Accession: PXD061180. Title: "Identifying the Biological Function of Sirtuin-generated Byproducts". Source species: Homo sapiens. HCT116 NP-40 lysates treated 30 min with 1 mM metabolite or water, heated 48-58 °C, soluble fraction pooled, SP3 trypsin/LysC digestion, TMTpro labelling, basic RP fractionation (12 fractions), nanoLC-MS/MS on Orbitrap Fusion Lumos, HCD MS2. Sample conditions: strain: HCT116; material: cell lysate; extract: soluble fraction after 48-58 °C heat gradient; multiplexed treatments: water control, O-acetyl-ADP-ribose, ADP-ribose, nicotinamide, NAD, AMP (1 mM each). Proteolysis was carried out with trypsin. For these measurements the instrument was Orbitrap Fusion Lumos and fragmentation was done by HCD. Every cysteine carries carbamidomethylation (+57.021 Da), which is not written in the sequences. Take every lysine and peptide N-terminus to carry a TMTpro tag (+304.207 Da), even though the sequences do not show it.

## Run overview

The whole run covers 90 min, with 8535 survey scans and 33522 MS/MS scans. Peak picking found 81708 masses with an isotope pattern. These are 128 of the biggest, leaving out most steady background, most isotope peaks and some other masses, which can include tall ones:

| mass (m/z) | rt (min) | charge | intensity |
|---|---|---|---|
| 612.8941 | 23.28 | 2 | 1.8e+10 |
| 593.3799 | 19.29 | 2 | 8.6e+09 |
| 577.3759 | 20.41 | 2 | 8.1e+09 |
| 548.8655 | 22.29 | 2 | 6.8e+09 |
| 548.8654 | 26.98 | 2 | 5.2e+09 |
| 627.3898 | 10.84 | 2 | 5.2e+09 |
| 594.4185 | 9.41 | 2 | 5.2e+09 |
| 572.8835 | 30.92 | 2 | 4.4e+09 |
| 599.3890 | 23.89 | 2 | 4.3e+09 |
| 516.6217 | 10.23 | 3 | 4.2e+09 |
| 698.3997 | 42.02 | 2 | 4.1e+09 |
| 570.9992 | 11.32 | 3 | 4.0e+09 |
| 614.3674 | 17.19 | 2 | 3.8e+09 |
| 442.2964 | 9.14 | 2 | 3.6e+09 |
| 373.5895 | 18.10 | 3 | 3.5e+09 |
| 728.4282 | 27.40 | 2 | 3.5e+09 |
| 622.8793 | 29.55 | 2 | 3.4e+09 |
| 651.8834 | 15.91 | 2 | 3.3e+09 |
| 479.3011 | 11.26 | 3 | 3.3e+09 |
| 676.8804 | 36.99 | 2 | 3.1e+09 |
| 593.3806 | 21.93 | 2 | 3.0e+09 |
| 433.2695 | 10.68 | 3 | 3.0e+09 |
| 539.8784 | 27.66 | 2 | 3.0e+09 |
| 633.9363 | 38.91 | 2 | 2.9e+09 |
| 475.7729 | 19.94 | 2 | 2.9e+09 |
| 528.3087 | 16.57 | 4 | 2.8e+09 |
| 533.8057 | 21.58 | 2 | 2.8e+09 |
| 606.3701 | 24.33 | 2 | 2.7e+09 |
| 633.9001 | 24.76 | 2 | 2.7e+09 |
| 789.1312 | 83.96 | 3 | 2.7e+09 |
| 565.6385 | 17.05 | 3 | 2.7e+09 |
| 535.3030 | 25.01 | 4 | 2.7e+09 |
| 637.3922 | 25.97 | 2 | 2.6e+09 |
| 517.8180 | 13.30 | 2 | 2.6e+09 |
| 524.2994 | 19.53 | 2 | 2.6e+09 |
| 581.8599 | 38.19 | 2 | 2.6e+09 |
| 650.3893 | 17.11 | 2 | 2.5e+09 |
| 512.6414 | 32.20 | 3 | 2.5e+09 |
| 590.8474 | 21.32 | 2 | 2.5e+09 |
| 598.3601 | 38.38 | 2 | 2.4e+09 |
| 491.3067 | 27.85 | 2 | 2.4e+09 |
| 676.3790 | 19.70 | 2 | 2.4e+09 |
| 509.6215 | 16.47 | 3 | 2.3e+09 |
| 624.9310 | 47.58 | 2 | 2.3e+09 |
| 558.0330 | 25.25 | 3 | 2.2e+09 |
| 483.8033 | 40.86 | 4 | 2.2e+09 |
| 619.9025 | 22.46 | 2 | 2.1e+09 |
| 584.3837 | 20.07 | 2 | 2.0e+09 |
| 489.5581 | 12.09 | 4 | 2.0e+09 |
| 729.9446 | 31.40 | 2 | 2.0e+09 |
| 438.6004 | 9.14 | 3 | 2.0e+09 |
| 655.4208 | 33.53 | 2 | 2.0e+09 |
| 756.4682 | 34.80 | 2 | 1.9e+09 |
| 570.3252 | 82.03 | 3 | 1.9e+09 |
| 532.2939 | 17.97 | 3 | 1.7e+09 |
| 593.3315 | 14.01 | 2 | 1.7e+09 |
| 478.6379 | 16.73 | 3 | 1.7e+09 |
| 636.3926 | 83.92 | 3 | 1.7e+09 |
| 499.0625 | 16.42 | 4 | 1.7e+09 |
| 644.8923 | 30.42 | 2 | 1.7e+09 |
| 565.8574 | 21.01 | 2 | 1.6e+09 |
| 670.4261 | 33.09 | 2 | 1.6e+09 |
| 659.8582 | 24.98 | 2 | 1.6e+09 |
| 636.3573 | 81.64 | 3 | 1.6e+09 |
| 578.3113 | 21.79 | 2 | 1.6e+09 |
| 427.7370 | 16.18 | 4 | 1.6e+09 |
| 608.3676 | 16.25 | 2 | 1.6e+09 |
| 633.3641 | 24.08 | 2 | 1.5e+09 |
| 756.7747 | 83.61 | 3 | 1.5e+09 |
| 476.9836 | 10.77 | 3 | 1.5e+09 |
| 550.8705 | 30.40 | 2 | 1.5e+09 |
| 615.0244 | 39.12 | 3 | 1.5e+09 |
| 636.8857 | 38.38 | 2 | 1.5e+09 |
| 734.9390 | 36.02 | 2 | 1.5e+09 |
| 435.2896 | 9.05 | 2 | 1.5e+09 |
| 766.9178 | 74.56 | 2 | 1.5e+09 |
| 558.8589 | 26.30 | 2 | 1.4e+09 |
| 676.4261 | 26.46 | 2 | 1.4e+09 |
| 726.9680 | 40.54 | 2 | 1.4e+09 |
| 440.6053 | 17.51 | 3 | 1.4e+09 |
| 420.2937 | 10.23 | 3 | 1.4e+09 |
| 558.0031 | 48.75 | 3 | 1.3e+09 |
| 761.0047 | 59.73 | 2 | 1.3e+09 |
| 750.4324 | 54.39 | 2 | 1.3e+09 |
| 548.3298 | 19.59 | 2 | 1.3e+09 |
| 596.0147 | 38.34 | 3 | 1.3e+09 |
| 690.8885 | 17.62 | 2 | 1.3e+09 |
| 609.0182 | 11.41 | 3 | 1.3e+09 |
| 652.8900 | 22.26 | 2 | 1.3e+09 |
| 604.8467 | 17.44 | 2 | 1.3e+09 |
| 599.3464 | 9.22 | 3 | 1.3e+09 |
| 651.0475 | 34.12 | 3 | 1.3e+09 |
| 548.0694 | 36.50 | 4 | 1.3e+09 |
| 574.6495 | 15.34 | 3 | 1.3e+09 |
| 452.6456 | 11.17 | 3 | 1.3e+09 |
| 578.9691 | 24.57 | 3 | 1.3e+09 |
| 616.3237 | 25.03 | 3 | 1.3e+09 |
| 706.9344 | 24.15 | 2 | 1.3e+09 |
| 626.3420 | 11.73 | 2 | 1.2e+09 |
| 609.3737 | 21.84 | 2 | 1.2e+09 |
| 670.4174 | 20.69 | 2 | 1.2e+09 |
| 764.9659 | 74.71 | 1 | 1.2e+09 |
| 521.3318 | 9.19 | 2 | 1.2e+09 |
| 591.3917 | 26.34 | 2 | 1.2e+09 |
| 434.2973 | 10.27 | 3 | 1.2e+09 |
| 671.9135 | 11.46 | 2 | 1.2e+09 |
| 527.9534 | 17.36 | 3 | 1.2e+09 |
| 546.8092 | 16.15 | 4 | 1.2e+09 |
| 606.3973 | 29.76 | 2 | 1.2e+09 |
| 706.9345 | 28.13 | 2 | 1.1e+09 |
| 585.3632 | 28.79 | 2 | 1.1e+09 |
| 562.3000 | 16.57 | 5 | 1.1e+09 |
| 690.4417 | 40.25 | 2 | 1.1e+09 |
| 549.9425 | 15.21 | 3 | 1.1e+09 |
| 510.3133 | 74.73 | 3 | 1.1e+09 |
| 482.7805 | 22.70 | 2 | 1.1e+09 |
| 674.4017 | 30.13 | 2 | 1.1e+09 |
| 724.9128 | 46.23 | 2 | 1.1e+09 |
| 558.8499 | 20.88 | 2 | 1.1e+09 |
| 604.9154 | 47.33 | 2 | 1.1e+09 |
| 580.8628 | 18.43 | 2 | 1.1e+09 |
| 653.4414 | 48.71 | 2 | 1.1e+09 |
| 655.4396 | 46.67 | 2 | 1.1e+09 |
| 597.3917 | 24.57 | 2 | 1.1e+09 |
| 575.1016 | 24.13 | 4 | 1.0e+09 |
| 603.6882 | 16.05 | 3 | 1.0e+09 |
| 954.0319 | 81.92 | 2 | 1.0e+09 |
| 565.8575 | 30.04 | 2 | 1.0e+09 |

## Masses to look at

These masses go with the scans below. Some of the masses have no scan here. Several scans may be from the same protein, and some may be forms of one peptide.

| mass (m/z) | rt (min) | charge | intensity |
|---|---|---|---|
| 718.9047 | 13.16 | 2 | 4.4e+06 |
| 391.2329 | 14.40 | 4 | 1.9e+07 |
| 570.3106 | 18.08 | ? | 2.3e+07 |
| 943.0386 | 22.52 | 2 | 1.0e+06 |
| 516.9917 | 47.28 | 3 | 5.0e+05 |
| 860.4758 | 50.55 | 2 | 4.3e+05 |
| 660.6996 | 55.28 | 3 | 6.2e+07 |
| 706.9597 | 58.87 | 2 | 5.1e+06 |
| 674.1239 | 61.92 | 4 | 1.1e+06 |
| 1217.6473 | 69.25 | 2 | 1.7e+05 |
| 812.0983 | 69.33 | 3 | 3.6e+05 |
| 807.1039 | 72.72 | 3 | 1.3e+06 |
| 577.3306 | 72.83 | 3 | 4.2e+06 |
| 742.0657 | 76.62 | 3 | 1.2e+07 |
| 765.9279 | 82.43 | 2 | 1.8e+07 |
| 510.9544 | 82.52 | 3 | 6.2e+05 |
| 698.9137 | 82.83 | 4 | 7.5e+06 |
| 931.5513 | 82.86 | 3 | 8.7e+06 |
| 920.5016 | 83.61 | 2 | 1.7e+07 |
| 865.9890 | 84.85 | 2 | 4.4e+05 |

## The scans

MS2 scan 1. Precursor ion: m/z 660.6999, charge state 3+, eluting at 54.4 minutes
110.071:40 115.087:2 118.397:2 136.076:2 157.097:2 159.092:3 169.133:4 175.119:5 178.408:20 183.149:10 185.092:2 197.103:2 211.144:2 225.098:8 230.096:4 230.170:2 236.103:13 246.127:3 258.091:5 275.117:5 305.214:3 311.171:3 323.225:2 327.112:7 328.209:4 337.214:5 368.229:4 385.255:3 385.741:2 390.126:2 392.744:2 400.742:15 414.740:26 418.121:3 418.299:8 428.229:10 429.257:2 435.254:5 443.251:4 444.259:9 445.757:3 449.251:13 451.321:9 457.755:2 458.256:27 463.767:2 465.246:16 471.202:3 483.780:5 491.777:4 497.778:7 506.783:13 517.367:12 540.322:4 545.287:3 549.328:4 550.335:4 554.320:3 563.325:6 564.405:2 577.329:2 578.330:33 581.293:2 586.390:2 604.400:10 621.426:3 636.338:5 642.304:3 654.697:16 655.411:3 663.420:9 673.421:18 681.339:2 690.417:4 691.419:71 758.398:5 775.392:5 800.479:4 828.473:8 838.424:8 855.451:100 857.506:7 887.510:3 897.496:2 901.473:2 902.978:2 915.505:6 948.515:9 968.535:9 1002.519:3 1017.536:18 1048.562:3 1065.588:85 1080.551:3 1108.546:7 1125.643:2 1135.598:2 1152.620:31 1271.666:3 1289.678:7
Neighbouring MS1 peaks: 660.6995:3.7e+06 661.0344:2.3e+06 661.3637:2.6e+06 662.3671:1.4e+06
Assignment: CLLHSPIPVNCPIR
Estimated confidence: near certain
Source protein: Palmitoyl-protein thioesterase ABHD10, mitochondrial (ABHD10, Q9NUJ1)
Assigned peaks: y(7) (855.451), y(9) (1065.588), b(3) (691.419), H immonium (110.071), b(2) (578.330), y(10) (1152.620), b(5)++ (458.256), b(4)++ (414.740), b(1) (465.246), p-H2O+++ (654.697), b(5)-H2O++ (449.251), b(6)++ (506.783), y(7)++ (428.229), PI-CO internal (183.149), y(8) (968.535), a(3) (663.420), b(4) (828.473), HS internal (225.098), y(7)-NH3 (838.424), y(11) (1289.678), b(6)-H2O++ (497.778), b(5) (915.505), b(7)++ (563.325), y(6) (758.398), CP internal (258.091), y(1) (175.119), y(11)-H2O++ (636.338), a(4) (800.479), a(2) (550.335), y(3)-NH3 (368.229), CP-CO internal (230.096), y(3) (385.255), b(7)-H2O++ (554.320), whole tag (305.214), y(11)-H2O (1271.666), PVNC internal (471.202), y(4) (545.287), a(5) (887.510), y(5)-NH3 (642.304), PVN internal (311.171), y(9)-NH3 (1048.562), b(5)-H2O (897.496), PI internal (211.144), SP internal (185.092), HS-CO internal (197.103), SP-CO internal (157.097), y(10)-NH3 (1135.598), b(7) (1125.643), PIPVNC internal (681.339)

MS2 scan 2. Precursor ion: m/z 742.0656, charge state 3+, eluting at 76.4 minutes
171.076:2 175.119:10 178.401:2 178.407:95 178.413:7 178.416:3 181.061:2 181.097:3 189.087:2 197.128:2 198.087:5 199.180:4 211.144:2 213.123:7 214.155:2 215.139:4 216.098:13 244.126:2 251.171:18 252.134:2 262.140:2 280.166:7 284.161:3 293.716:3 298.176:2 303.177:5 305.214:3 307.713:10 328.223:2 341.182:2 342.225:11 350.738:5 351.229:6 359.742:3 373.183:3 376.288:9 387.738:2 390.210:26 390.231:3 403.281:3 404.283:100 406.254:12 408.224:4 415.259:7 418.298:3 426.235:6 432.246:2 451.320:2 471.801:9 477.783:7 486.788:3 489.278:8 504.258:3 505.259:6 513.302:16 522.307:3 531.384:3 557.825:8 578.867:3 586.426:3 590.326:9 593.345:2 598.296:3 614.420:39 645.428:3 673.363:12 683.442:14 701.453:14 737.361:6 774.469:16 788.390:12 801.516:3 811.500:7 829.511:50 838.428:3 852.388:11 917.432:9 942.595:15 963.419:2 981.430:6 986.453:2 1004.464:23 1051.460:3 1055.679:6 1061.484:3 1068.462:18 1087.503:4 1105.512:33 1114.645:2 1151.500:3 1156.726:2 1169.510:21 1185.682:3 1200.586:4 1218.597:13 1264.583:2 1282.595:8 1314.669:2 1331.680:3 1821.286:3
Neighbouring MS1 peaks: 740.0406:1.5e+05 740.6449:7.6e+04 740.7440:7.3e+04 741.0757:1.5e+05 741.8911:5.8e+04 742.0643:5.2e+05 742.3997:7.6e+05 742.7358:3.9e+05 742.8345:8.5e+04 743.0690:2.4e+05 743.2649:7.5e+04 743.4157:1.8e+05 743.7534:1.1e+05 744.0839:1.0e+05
Assignment: VPLSQLLTSEDM[Oxidation]TVSQR
Estimated confidence: near certain
Source protein: Extended synaptotagmin-2 (ESYT2, A0FGR8)
Assigned peaks: b(1) (404.283), b(5) (829.511), b(3) (614.420), y(10)-CH4SO (1105.512), y(3) (390.210), y(9)-CH4SO (1004.464), y(10) (1169.510), y(9) (1068.462), b(6) (942.595), b(4)-H2O (683.442), b(4) (701.453), SQ internal (216.098), y(11)-CH4SO (1218.597), y(6)-CH4SO (673.363), y(7)-CH4SO (788.390), y(7) (852.388), y(1) (175.119), y(5) (590.326), a(1) (376.288), y(8)-CH4SO (917.432), y(4) (489.278), y(11) (1282.595), b(5)-H2O (811.500), PLS-H2O internal (280.166), PLSQ internal (426.235), b(7) (1055.679), y(6) (737.361), y(8) (981.430), SQ-H2O internal (198.087), y(2) (303.177), LT internal (215.139), whole tag (305.214), a(5) (801.516), y(12)-CH4SO (1331.680), y(10)-H2O (1151.500), y(3)-NH3 (373.183), a(3) (586.426), TS internal (189.087), y(11)-H2O (1264.583), PLS internal (298.176), b(8) (1156.726), TS-H2O internal (171.076), PL internal (211.144), LT-H2O internal (197.128), LLT internal (328.223), y(8)-H2O (963.419)

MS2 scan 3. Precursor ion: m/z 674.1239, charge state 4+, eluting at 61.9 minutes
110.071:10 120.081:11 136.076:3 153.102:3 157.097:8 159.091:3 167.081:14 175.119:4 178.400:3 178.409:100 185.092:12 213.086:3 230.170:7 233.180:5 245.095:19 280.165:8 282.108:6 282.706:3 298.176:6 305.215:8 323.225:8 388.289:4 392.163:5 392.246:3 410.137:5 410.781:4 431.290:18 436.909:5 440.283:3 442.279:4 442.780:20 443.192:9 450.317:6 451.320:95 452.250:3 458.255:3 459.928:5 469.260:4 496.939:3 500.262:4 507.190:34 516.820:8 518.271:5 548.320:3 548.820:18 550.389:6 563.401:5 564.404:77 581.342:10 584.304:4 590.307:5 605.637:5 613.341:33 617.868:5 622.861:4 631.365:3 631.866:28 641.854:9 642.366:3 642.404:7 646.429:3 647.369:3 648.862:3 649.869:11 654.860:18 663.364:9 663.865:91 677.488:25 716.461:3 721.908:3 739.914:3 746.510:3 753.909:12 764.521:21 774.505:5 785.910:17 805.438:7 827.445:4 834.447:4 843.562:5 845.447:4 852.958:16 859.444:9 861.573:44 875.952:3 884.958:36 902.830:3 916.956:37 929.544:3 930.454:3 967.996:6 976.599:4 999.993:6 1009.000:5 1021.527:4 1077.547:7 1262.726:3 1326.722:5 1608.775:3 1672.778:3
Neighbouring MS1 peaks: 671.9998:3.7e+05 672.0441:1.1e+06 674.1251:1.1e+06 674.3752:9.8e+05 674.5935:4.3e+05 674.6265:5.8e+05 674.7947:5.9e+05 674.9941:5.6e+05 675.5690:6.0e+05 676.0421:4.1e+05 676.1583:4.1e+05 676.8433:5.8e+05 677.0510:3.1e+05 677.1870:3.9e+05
Assignment: M[Oxidation]KPDETPM[Oxidation]FDPSLLK
Estimated confidence: near certain
Source protein: Glucosamine 6-phosphate N-acetyltransferase (GNPNAT1, Q96EK6)
Assigned peaks: y(1) (451.320), b(6)++ (663.865), y(2) (564.404), y(5) (861.573), b(10)++ (916.956), PM[Oxidation]FD internal (507.190), b(5)++ (613.341), y(3) (677.488), y(4) (764.521), b(2)++ (442.780), PM[Oxidation] internal (245.095), y(5)++ (431.290), b(4)++ (548.820), b(6)-H2O++ (654.860), b(8)++ (785.910), PS-H2O internal (167.081), PS internal (185.092), F immonium (120.081), b(9)++ (859.444), PS-CO internal (157.097), whole tag (305.215), PSL-H2O internal (280.165), b(12)-H2O++ (999.993), PSL internal (298.176), b(6) (1326.722), M[Oxidation]FD internal (410.137), y(5)-H2O (843.562), b(12)++ (1009.000), PM[Oxidation]F internal (392.163), y(6) (976.599), PD internal (213.086), b(1) (452.250), y(2)++ (282.706), y(4)-H2O (746.510), b(6)-CH4SO (1262.726)

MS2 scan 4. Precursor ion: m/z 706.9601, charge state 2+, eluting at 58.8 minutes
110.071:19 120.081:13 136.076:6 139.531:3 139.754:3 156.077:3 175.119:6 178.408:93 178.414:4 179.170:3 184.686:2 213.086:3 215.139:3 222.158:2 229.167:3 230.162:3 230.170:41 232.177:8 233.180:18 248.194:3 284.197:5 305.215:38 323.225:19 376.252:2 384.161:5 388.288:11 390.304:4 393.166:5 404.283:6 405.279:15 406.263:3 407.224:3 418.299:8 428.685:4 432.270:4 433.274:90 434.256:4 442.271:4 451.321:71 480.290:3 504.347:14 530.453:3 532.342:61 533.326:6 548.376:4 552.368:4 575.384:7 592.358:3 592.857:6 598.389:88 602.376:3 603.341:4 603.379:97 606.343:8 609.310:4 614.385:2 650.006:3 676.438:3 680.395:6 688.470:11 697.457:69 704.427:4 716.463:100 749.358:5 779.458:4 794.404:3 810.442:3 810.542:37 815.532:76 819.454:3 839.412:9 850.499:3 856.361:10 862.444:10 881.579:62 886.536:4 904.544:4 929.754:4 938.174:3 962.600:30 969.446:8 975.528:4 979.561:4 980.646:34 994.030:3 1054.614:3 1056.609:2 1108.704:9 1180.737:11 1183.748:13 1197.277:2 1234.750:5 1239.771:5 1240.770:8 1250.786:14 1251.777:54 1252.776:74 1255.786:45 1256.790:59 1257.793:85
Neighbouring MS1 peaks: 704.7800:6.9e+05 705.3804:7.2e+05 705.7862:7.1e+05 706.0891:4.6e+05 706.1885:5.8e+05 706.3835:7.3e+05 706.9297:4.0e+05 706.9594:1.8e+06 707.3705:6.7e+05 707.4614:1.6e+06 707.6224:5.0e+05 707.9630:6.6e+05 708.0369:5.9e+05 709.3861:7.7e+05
Assignment: QVAIVFK
Estimated confidence: near certain
Source protein: Proto-oncogene c-Rel (REL, Q04864)
Assigned peaks: b(4) (716.463), b(3) (603.379), b(1) (433.274), y(2) (598.389), b(5) (815.532), y(1) (451.321), y(3) (697.457), y(5) (881.579), b(2) (532.342), whole tag (305.215), y(4) (810.542), y(6) (980.646), b(6) (962.600), a(1) (405.279), a(2) (504.347), F immonium (120.081), a(4) (688.470), a(3) (575.384), VAI internal (284.197)

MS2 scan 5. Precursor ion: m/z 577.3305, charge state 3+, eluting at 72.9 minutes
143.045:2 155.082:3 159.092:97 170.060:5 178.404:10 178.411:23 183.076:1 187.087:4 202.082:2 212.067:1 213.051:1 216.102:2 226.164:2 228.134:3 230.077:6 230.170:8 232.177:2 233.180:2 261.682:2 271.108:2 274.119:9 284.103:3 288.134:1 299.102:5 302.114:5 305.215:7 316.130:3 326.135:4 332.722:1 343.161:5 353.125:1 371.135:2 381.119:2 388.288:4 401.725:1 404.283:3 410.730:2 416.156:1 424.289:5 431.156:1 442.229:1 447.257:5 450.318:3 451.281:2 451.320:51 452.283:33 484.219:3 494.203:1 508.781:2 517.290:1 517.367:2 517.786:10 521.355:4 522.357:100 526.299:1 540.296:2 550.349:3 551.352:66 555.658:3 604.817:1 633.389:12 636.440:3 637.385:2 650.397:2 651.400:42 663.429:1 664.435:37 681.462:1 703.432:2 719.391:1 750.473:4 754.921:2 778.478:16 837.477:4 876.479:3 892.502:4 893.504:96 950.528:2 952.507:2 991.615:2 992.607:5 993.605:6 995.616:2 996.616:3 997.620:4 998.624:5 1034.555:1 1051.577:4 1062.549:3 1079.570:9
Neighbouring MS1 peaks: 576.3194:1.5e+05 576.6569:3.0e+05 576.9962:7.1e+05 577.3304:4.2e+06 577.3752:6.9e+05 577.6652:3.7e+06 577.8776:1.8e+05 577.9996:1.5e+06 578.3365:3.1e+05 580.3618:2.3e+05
Assignment: FVLNDWEAK
Estimated confidence: near certain
Source protein: Proto-oncogene c-Rel (REL, Q04864)
Assigned peaks: y(2) (522.357), W immonium (159.092), b(5) (893.504), b(2) (551.352), y(1) (451.320), y(3) (651.400), b(3) (664.435), b(1) (452.283), b(4) (778.478), y(3)-H2O (633.389), DW-CO internal (274.119), whole tag (305.215), ND internal (230.077), DW internal (302.114), a(1) (424.289), LND internal (343.161), y(4) (837.477), LN internal (228.134), WE internal (316.130), b(6)-NH3 (1062.549), b(5)-NH3 (876.479), a(3) (636.440), y(2)++ (261.682), y(4)-NH3++ (410.730), y(1)++ (226.164), ND-CO internal (202.082), y(5) (952.507), DWE internal (431.156), WE-CO internal (288.134), VLND internal (442.229), NDW internal (416.156)

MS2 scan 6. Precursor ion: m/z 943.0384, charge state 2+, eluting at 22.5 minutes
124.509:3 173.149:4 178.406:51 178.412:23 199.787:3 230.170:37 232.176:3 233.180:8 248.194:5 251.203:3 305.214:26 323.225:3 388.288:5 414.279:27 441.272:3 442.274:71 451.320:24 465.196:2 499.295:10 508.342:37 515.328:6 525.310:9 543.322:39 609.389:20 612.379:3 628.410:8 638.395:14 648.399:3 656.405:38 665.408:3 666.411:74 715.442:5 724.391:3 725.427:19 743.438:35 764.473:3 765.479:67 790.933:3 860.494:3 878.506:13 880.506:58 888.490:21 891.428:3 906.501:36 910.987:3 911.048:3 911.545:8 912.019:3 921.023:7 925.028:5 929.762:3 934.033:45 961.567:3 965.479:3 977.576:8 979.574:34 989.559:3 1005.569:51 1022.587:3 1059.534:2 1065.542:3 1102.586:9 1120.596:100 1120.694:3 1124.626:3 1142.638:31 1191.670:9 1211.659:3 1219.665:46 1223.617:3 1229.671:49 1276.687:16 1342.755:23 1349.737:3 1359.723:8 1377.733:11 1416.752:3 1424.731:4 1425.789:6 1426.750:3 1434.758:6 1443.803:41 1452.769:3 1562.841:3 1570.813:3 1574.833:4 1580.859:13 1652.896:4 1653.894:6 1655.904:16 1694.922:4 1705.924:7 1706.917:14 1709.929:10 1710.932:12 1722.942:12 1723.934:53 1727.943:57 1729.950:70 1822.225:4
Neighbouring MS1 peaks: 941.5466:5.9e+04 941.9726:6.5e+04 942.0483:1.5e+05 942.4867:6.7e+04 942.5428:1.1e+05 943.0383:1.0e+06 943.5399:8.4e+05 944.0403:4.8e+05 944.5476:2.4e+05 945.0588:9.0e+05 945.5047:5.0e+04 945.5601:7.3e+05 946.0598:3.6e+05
Assignment: HTLSYVDVGTGK
Estimated confidence: near certain
Source protein: Succinate dehydrogenase [ubiquinone] flavoprotein subunit, mitochondrial (SDHA, P31040)
Assigned peaks: b(7) (1120.596), y(4) (666.411), b(1) (442.274), y(5) (765.479), y(6) (880.506), b(6) (1005.569), y(9) (1229.671), b(8) (1219.665), p-H2O++ (934.033), y(11) (1443.803), b(2) (543.322), b(3) (656.405), y(2) (508.342), b(5) (906.501), b(4) (743.438), y(7) (979.574), y(8) (1142.638), a(1) (414.279), whole tag (305.214), y(1) (451.320), y(10) (1342.755), b(5)-H2O (888.490), y(3) (609.389), b(4)-H2O (725.427), b(9) (1276.687), b(3)-H2O (638.395), a(5) (878.506), b(10) (1377.733), b(2)-H2O (525.310), b(7)-H2O (1102.586), a(8) (1191.670), a(3) (628.410), b(10)-H2O (1359.723), a(6) (977.576), a(2) (515.328), y(11)-H2O (1425.789), b(11) (1434.758), a(4) (715.442), y(7)-H2O (961.567), y(4)-H2O (648.399), y(9)-H2O (1211.659), a(10) (1349.737), y(8)-H2O (1124.626), b(11)-H2O (1416.752), SYVD internal (465.196)

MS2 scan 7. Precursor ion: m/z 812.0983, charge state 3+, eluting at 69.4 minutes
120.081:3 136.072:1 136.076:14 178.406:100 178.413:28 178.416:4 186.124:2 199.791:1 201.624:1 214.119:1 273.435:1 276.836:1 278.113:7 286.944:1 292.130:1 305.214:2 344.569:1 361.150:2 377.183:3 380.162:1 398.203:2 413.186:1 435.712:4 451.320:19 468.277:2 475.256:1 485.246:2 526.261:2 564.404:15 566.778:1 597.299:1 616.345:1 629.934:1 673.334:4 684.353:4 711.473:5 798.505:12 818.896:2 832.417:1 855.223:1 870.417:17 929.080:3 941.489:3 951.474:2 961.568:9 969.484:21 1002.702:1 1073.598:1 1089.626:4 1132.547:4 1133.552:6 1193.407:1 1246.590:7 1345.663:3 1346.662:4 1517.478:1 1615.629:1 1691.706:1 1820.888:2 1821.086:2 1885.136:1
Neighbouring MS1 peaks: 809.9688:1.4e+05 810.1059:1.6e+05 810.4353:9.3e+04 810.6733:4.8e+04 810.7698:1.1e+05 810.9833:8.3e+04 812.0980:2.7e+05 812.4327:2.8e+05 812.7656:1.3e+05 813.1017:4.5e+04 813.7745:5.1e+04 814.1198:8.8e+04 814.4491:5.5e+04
Assignment: YSEEGVYNVQYSFIK
Estimated confidence: near certain
Source protein: Palmitoyl-protein thioesterase ABHD10, mitochondrial (ABHD10, Q9NUJ1)
Assigned peaks: b(6) (969.484), y(1) (451.320), b(5) (870.417), y(2) (564.404), Y immonium (136.076), y(4) (798.505), y(5) (961.568), b(8) (1246.590), b(7) isotope (1133.552), y(3) (711.473), b(7) (1132.547), b(3) (684.353), y(6) (1089.626), b(9) isotope (1346.662), a(6) (941.489), VYN internal (377.183), F immonium (120.081), b(9) (1345.663), whole tag (305.214), b(6)-H2O (951.474), b(1) (468.277)

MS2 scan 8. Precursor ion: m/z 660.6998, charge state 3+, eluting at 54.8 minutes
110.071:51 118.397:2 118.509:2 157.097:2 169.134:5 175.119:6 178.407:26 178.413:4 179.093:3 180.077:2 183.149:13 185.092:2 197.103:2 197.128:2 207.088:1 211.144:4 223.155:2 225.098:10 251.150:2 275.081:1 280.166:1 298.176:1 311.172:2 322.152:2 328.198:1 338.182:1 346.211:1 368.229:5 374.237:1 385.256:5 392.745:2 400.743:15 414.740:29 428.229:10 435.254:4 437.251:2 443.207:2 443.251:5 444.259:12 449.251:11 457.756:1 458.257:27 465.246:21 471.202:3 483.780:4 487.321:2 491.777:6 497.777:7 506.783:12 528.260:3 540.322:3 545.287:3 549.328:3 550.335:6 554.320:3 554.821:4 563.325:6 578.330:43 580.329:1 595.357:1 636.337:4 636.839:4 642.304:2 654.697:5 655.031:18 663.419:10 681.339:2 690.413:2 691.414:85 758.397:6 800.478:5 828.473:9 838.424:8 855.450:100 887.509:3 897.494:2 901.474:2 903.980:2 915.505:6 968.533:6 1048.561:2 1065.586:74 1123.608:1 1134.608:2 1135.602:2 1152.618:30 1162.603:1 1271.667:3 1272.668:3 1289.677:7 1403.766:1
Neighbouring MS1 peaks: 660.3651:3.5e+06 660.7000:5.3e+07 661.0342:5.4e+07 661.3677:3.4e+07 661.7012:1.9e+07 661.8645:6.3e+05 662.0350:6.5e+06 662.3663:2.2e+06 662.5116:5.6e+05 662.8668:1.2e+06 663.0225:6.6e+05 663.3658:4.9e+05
The same precursor as scan 1 and at about the same time. The peaks in common include scan 1's y(4), y(6), y(7), y(7)++, y(8), y(9), y(10) and y(11).
Assignment: CLLHSPIPVNCPIR
Estimated confidence: near certain
Source protein: Palmitoyl-protein thioesterase ABHD10, mitochondrial (ABHD10, Q9NUJ1)
Assigned peaks: y(7) (855.450), b(3) (691.414), y(9) (1065.586), H immonium (110.071), b(2) (578.330), y(10) (1152.618), b(4)++ (414.740), b(5)++ (458.257), b(1) (465.246), p-NH3+++ (655.031), PI-CO internal (183.149), b(6)++ (506.783), b(5)-H2O++ (449.251), y(7)++ (428.229), HS internal (225.098), a(3) (663.419), b(4) (828.473), y(7)-NH3 (838.424), y(11) (1289.677), b(6)-H2O++ (497.777), b(7)++ (563.325), y(8) (968.533), y(6) (758.397), b(5) (915.505), a(2) (550.335), y(1) (175.119), y(3)-NH3 (368.229), PV-CO internal (169.134), p-H2O+++ (654.697), y(3) (385.256), a(4) (800.478), y(11)-H2O++ isotope (636.839), y(11)-H2O++ (636.337), PI internal (211.144), b(7)-H2O++ isotope (554.821), b(7)-H2O++ (554.320), PVNC internal (471.202), y(4) (545.287), y(11)-H2O isotope (1272.668), y(11)-H2O (1271.667), a(5) (887.509), y(4)-NH3 (528.260), PV internal (197.128), SP-CO internal (157.097), PVN internal (311.172), SP internal (185.092), y(9)-NH3 (1048.561), y(10)-NH3 (1135.602), PIPVNC internal (681.339), y(5)-NH3 (642.304), y(10)-H2O (1134.608), HS-CO internal (197.103), b(5)-H2O (897.494), LH internal (251.150), LH-CO internal (223.155), HSP internal (322.152), a(1) (437.251), HS-H2O internal (207.088), SPI-H2O internal (280.166), SPI internal (298.176), LHS internal (338.182), NC internal (275.081)

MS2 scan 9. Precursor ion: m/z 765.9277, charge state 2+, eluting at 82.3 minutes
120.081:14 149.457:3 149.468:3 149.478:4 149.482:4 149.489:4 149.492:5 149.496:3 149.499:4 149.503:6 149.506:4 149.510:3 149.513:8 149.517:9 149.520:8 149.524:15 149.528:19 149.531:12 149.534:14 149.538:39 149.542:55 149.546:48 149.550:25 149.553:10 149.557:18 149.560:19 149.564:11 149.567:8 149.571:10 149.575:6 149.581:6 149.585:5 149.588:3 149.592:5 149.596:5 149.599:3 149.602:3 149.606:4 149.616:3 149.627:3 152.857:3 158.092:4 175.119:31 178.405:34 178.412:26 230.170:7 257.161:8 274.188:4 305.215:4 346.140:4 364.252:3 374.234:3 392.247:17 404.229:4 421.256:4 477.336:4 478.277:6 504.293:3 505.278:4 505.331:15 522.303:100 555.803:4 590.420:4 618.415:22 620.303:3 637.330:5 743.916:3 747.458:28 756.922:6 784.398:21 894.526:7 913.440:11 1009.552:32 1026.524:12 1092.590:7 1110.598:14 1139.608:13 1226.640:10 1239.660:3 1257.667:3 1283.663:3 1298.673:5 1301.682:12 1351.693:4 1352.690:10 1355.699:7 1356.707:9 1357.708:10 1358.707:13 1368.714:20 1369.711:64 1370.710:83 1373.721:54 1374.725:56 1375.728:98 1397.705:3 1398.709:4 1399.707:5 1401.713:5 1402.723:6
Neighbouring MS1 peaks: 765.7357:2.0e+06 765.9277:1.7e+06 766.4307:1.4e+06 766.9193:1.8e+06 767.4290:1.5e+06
Assignment: SLIEFDTFVR
Estimated confidence: near certain
Source protein: 2-hydroxyacyl-CoA lyase 2 (ILVBL, A1L0T0)
Assigned peaks: y(4) (522.303), b(6) (1009.552), y(1) (175.119), b(4) (747.458), b(3) (618.415), y(6) (784.398), b(1) (392.247), b(2) (505.331), b(7) (1110.598), F immonium (120.081), y(9) (1139.608), y(8) (1026.524), y(7) (913.440), y(2)-NH3 (257.161), b(7)-H2O (1092.590), b(5) (894.526), p-H2O++ (756.922), y(5) (637.330), y(4)-NH3 (505.278), a(3) (590.420), y(3) (421.256), whole tag (305.215), y(1)-NH3 (158.092), y(2) (274.188), y(3)-NH3 (404.229), a(2) (477.336), a(1) (364.252), b(8)-H2O (1239.660), y(4)-H2O (504.293), b(8) (1257.667), y(5)-NH3 (620.303)

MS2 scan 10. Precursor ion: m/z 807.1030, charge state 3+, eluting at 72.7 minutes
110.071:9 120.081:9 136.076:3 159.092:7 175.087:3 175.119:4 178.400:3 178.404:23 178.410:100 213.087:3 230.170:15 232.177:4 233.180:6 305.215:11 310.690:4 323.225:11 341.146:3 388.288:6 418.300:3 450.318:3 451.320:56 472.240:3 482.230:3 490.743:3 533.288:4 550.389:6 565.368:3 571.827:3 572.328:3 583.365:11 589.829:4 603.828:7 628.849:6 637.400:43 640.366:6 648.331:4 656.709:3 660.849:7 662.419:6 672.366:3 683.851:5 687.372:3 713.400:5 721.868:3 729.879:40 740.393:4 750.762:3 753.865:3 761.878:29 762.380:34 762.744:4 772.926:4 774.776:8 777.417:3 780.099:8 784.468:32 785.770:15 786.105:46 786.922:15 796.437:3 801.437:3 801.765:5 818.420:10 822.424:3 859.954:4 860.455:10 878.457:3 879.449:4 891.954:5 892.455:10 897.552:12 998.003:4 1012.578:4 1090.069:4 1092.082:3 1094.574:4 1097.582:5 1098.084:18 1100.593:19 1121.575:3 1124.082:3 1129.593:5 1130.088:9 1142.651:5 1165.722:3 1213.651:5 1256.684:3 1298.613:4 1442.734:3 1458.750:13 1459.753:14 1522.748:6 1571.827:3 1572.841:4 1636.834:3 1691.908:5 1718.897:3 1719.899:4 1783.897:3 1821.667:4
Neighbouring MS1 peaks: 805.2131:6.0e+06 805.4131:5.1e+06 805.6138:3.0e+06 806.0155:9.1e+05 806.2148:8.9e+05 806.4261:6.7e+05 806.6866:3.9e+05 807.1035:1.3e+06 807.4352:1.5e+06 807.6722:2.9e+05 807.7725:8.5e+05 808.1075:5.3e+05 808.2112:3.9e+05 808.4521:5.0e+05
Assignment: NREEM[Oxidation]LLNSDIFWK
Estimated confidence: near certain
Source protein: 2-hydroxyacyl-CoA lyase 2 (ILVBL, A1L0T0)
Assigned peaks: y(1) (451.320), y(2) (637.400), b(10)++ isotope (762.380), y(3) (784.468), b(10)++ (761.878), p-CH4SO+++ (785.770), b(10)-CH4SO isotope (1459.753), b(10)-CH4SO (1458.750), y(4) (897.552), whole tag (305.215), b(11)++ (818.420), b(12)++ isotope (892.455), F immonium (120.081), W immonium (159.092), b(8)++ (660.849), b(7)++ (603.828), b(10) (1522.748), y(7) (1213.651), b(12)++ (891.954), b(7)-CH4SO (1142.651), b(12)-CH4SO isotope (1719.899), y(2)-NH3++ (310.690), b(11)-CH4SO isotope (1572.841), y(5) (1012.578), b(5)++ (490.743), b(8)-CH4SO (1256.684), b(12)-CH4SO (1718.897), b(11)-CH4SO (1571.827), b(3)-NH3 (687.372), b(5)-NH3++ (482.230)

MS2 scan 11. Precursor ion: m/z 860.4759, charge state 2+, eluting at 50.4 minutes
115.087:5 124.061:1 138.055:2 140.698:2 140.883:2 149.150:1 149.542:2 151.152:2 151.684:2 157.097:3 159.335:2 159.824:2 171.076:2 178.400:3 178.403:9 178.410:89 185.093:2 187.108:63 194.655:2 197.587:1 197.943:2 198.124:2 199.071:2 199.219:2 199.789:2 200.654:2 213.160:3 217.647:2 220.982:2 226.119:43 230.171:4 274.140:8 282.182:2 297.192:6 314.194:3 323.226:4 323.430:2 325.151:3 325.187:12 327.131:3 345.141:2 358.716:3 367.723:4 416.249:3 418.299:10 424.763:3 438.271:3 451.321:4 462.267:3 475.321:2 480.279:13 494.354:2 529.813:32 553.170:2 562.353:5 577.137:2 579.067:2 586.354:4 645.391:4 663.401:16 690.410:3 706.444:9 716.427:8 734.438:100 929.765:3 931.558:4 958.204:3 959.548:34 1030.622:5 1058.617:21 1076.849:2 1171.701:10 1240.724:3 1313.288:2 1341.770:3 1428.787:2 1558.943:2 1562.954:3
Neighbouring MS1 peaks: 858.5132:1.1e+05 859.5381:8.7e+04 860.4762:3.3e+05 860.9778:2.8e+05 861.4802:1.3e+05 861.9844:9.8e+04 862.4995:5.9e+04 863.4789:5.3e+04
Assignment: LGSTAPQVLSTSSPA
Estimated confidence: near certain
Source protein: NSFL1 cofactor p47 (NSFL1C, Q9UNZ2)
Assigned peaks: b(5) (734.438), y(2) (187.108), PQ internal (226.119), b(7) (959.548), b(8) (1058.617), b(4) (663.401), PQV internal (325.187), b(9) (1171.701), b(1) (418.299), a(5) (706.444), y(3) (274.140), b(5)-H2O (716.427), a(8) (1030.622), b(3) (562.353), a(7) (931.558), b(4)-H2O (645.391), VL internal (213.160), b(10)-H2O (1240.724), SP-CO internal (157.097), PQVL internal (438.271), b(11)-H2O (1341.770), PQ-CO internal (198.124), b(2) (475.321), SP internal (185.093)

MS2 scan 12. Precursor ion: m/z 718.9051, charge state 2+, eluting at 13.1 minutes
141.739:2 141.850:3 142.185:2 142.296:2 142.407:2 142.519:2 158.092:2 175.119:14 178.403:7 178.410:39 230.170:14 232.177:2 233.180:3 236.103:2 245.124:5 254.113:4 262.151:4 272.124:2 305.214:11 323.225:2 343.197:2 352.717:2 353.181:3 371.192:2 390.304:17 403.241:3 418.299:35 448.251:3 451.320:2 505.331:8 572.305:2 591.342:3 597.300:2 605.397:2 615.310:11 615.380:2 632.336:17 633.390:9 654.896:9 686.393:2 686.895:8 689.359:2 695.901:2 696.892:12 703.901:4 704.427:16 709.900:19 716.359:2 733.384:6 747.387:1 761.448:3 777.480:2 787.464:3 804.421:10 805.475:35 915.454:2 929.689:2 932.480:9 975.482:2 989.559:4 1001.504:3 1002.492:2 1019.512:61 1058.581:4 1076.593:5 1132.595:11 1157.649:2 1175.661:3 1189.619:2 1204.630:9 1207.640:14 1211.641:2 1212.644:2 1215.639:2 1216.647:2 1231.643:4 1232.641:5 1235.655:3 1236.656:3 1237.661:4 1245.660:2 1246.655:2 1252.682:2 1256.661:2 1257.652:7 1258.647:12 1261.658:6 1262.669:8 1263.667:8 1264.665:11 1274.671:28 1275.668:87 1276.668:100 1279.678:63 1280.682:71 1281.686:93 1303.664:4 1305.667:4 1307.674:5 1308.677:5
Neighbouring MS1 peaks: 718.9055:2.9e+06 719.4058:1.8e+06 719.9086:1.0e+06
Assignment: ISQATPSSVSR
Estimated confidence: near certain
Source protein: NSFL1 cofactor p47 (NSFL1C, Q9UNZ2)
Assigned peaks: y(10) (1019.512), b(5) (805.475), b(1) (418.299), p-H2O++ (709.900), y(6) (632.336), a(1) (390.304), b(4) (704.427), y(1) (175.119), whole tag (305.214), y(6)-NH3 (615.310), y(8) (804.421), b(3) (633.390), y(9) (932.480), b(2) (505.331), y(7) (733.384), y(2)-NH3 (245.124), b(8) (1076.593), b(8)-H2O (1058.581), PSS-H2O internal (254.113), b(7) (989.559), y(2) (262.151), y(4) (448.251), y(10)-H2O (1001.504), b(5)-H2O (787.464), b(9) (1175.661), y(1)-NH3 (158.092), y(7)-NH3 (716.359), a(5) (777.480), b(3)-H2O (615.380), PSS internal (272.124), b(10)-NH3 isotope (1246.655), PSSV internal (371.192), b(10)-NH3 (1245.660), y(10)-NH3 (1002.492), b(9)-H2O (1157.649), y(9)-NH3 (915.454), a(3) (605.397)

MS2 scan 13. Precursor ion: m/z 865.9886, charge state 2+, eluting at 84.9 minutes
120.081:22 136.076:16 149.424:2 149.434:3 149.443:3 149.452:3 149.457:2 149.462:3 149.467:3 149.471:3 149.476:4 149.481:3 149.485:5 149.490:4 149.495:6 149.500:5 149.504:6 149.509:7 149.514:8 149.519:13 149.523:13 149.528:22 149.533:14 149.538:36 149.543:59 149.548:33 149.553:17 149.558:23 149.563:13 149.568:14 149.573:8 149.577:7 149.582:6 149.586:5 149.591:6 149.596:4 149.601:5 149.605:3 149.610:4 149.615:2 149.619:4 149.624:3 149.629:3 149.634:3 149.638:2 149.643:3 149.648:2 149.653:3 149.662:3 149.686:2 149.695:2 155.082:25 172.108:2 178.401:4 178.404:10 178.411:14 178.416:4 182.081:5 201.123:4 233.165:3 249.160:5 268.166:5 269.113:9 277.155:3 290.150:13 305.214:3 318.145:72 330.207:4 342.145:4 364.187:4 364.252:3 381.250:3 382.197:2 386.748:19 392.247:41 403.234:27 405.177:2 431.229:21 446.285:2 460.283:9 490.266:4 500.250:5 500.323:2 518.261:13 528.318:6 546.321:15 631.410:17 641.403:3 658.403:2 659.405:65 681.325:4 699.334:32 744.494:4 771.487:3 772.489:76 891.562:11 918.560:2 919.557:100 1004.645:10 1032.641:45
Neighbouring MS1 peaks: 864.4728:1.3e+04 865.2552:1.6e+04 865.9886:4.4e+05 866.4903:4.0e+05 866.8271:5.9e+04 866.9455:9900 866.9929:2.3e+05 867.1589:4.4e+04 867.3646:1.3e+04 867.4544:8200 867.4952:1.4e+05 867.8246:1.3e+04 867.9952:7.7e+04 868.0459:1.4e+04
Assignment: SPGIIFIPGYLSY
Estimated confidence: near certain
Source protein: Palmitoyl-protein thioesterase ABHD10, mitochondrial (ABHD10, Q9NUJ1)
Assigned peaks: b(6) (919.557), b(5) (772.489), PGY internal (318.145), b(4) (659.405), b(7) (1032.641), b(1) (392.247), y(6) (699.334), F immonium (120.081), IPGY internal (431.229), a(4) (631.410), Y immonium (136.076), b(3) (546.321), PGYLS internal (518.261), a(6) (891.562), a(7) (1004.645), y(2) (269.113), PGIIF internal (528.318), PGI internal (268.166), y(1) (182.081), a(5) (744.494), y(3)-H2O (364.187), y(6)-H2O (681.325), a(1) (364.252), whole tag (305.214), PGII internal (381.250), PGIIFI internal (641.403), y(3) (382.197)

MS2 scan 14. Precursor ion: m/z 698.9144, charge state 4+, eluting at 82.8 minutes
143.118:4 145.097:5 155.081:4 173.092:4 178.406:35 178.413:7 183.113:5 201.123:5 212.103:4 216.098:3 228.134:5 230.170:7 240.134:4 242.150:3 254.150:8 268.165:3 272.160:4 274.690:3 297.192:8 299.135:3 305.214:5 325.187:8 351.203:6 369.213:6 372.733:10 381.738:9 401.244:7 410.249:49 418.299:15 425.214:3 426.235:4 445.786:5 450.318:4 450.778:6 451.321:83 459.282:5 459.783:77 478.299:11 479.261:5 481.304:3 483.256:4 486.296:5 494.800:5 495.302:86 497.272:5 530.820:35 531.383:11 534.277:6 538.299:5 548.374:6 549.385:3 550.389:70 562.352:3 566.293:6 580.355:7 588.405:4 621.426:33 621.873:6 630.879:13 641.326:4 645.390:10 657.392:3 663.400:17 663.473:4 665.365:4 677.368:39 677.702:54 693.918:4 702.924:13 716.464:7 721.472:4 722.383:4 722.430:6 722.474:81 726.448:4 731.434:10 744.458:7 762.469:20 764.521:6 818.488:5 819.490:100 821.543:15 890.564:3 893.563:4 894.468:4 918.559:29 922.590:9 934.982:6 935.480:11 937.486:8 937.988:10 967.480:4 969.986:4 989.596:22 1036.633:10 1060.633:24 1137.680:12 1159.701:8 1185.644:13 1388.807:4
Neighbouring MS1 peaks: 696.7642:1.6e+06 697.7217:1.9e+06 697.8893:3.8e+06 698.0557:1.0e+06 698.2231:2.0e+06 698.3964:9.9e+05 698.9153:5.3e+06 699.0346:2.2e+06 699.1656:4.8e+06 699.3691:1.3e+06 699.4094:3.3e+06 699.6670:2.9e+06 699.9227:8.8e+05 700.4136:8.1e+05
Assignment: LSGTVGVAAVTAGPGLTNTVTAVK
Estimated confidence: near certain
Source protein: 2-hydroxyacyl-CoA lyase 2 (ILVBL, A1L0T0)
Assigned peaks: b(6) (819.490), y(1) (451.321), y(4) (722.474), y(2) (550.389), y(3) (621.426), b(7) (918.559), b(9) (1060.633), b(8) (989.596), b(5) (762.469), b(4) (663.400), y(5) (821.543), b(1) (418.299), y(11)++ (702.924), y(8) (1137.680), y(7) (1036.633), y(12)++ (731.434), b(4)-H2O (645.390), y(6) (922.590), AVT-H2O internal (254.150), GPGL internal (325.187), b(10) (1159.701), b(5)-H2O (744.458), PGLT internal (369.213), y(12)-H2O++ (722.430), GVA internal (228.134), TV internal (201.123), whole tag (305.214), TA-CO internal (145.097), TV-H2O internal (183.113), GP internal (155.081), PGLTN internal (483.256), GPG internal (212.103), AVT internal (272.160), y(11)-H2O++ (693.918), b(13) (1388.807), TA internal (173.092), VAA internal (242.150), a(7) (890.564), PGL internal (268.165), b(3) (562.352), TN internal (216.098)

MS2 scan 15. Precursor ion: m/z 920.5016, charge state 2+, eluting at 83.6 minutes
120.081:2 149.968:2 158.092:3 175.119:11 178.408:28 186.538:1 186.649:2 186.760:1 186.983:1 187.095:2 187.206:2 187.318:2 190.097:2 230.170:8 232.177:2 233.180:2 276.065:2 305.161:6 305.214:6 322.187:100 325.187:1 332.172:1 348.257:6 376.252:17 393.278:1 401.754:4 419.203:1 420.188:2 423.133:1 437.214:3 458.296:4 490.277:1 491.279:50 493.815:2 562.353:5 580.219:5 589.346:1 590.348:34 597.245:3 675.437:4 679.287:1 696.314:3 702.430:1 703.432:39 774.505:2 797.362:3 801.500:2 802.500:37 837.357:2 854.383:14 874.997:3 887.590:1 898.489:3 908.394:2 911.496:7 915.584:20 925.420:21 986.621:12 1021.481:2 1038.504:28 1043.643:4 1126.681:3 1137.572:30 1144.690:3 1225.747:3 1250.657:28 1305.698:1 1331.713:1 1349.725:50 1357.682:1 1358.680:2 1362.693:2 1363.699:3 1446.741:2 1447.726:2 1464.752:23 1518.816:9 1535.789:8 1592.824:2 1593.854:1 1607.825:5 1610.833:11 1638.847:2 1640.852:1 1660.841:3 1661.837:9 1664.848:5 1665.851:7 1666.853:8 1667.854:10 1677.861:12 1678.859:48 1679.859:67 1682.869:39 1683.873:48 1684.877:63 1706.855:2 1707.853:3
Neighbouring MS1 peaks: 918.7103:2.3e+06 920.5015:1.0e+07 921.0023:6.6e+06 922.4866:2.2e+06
Assignment: ADVIVLAGTVCDFR
Estimated confidence: near certain
Source protein: 2-hydroxyacyl-CoA lyase 2 (ILVBL, A1L0T0)
Assigned peaks: y(2) (322.187), b(2) (491.279), y(12) (1349.725), b(4) (703.432), b(5) (802.500), b(3) (590.348), y(10) (1137.572), y(9) (1038.504), y(11) (1250.657), y(13) (1464.752), y(8) (925.420), b(6) (915.584), b(1) (376.252), y(7) (854.383), b(7) (986.621), y(1) (175.119), b(12) (1518.816), p-H2O++ (911.496), a(1) (348.257), y(2)-NH3 (305.161), whole tag (305.214), a(3) (562.353), y(4)-NH3 (580.219), b(8) (1043.643), a(4) (675.437), b(9)-H2O (1126.681), b(10)-H2O (1225.747), y(5) (696.314), y(3) (437.214), y(6) (797.362), y(4) (597.245), b(9) (1144.690), y(1)-NH3 (158.092), y(7)-NH3 (837.357), a(5) (774.505), y(3)-NH3 (420.188), y(13)-NH3 (1447.726), CD internal (276.065), y(13)-H2O (1446.741), y(8)-NH3 (908.394), y(9)-NH3 (1021.481), F immonium (120.081), CDF internal (423.133), a(6) (887.590), y(12)-H2O (1331.713), y(5)-NH3 (679.287), y(3)-H2O (419.203)

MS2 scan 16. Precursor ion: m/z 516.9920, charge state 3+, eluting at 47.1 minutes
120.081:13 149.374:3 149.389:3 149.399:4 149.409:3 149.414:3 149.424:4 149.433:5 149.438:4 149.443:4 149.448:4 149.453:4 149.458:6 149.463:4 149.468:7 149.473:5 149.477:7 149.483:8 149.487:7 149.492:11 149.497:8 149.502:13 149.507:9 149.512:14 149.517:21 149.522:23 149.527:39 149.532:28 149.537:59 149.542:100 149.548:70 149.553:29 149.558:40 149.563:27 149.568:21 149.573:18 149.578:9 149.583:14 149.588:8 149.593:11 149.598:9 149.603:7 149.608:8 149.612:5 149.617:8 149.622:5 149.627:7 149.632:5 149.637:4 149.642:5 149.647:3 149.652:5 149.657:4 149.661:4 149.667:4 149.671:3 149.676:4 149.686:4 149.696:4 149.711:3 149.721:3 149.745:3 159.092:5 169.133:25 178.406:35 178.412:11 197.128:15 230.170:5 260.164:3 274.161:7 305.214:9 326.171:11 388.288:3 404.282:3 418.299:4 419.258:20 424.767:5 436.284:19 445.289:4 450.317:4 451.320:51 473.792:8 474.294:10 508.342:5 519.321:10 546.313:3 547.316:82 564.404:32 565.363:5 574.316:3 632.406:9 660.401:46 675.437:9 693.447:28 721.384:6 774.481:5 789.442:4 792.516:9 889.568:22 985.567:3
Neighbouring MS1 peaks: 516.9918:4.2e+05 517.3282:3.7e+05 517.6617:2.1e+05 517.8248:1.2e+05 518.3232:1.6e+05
Assignment: NQLPVELK
Estimated confidence: near certain
Source protein: Palmitoyl-protein thioesterase ABHD10, mitochondrial (ABHD10, Q9NUJ1)
Assigned peaks: b(2) (547.316), y(1) (451.320), b(3) (660.401), y(2) (564.404), y(3) (693.447), y(5) (889.568), b(1) (419.258), y(5)-H2O++ (436.284), PVE internal (326.171), a(2) (519.321), y(3)-H2O (675.437), y(4) (792.516), a(3) (632.406), whole tag (305.214), y(5)++ (445.289), b(6) (985.567)

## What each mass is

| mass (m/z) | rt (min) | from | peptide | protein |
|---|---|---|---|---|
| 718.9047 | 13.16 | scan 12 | ISQATPSSVSR | NSFL1C |
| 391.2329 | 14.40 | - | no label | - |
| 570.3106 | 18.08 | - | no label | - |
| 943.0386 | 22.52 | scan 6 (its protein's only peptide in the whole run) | HTLSYVDVGTGK | SDHA (rests on one peptide) |
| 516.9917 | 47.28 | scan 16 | NQLPVELK | ABHD10 |
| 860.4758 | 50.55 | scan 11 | LGSTAPQVLSTSSPA | NSFL1C |
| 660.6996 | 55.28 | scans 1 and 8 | CLLHSPIPVNCPIR | ABHD10 |
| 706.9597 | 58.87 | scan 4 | QVAIVFK | REL |
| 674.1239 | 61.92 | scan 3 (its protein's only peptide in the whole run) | M[Oxidation]KPDETPM[Oxidation]FDPSLLK | GNPNAT1 (rests on one peptide) |
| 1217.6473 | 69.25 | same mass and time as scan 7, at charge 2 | YSEEGVYNVQYSFIK | ABHD10 |
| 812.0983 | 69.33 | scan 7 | YSEEGVYNVQYSFIK | ABHD10 |
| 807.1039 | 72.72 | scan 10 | NREEM[Oxidation]LLNSDIFWK | ILVBL |
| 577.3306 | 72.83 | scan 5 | FVLNDWEAK | REL |
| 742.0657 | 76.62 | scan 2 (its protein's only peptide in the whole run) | VPLSQLLTSEDM[Oxidation]TVSQR | ESYT2 (rests on one peptide) |
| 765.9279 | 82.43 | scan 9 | SLIEFDTFVR | ILVBL |
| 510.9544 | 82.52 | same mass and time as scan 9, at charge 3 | SLIEFDTFVR | ILVBL |
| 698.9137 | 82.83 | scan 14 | LSGTVGVAAVTAGPGLTNTVTAVK | ILVBL |
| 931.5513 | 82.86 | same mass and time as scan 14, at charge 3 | LSGTVGVAAVTAGPGLTNTVTAVK | ILVBL |
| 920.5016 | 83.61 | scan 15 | ADVIVLAGTVCDFR | ILVBL |
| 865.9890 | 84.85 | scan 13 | SPGIIFIPGYLSY | ABHD10 |

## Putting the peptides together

- Scans 1, 7, 8, 13 and 16: 4 peptides of Palmitoyl-protein thioesterase ABHD10, mitochondrial (ABHD10, Q9NUJ1). These scans cover residues 75-87, 187-194, 209-223 and 229-242 of its 306 residues.
- Scans 4 and 5: 2 peptides of Proto-oncogene c-Rel (REL, Q04864). These scans cover residues 220-228 and 239-245 of its 619 residues.
- Scans 9, 10, 14 and 15: 4 peptides of 2-hydroxyacyl-CoA lyase 2 (ILVBL, A1L0T0). These scans cover residues 111-134, 344-357, 376-389 and 527-536 of its 632 residues.
- Scans 11 and 12: 2 peptides of NSFL1 cofactor p47 (NSFL1C, Q9UNZ2). These scans cover residues 53-63 and 260-274 of its 370 residues.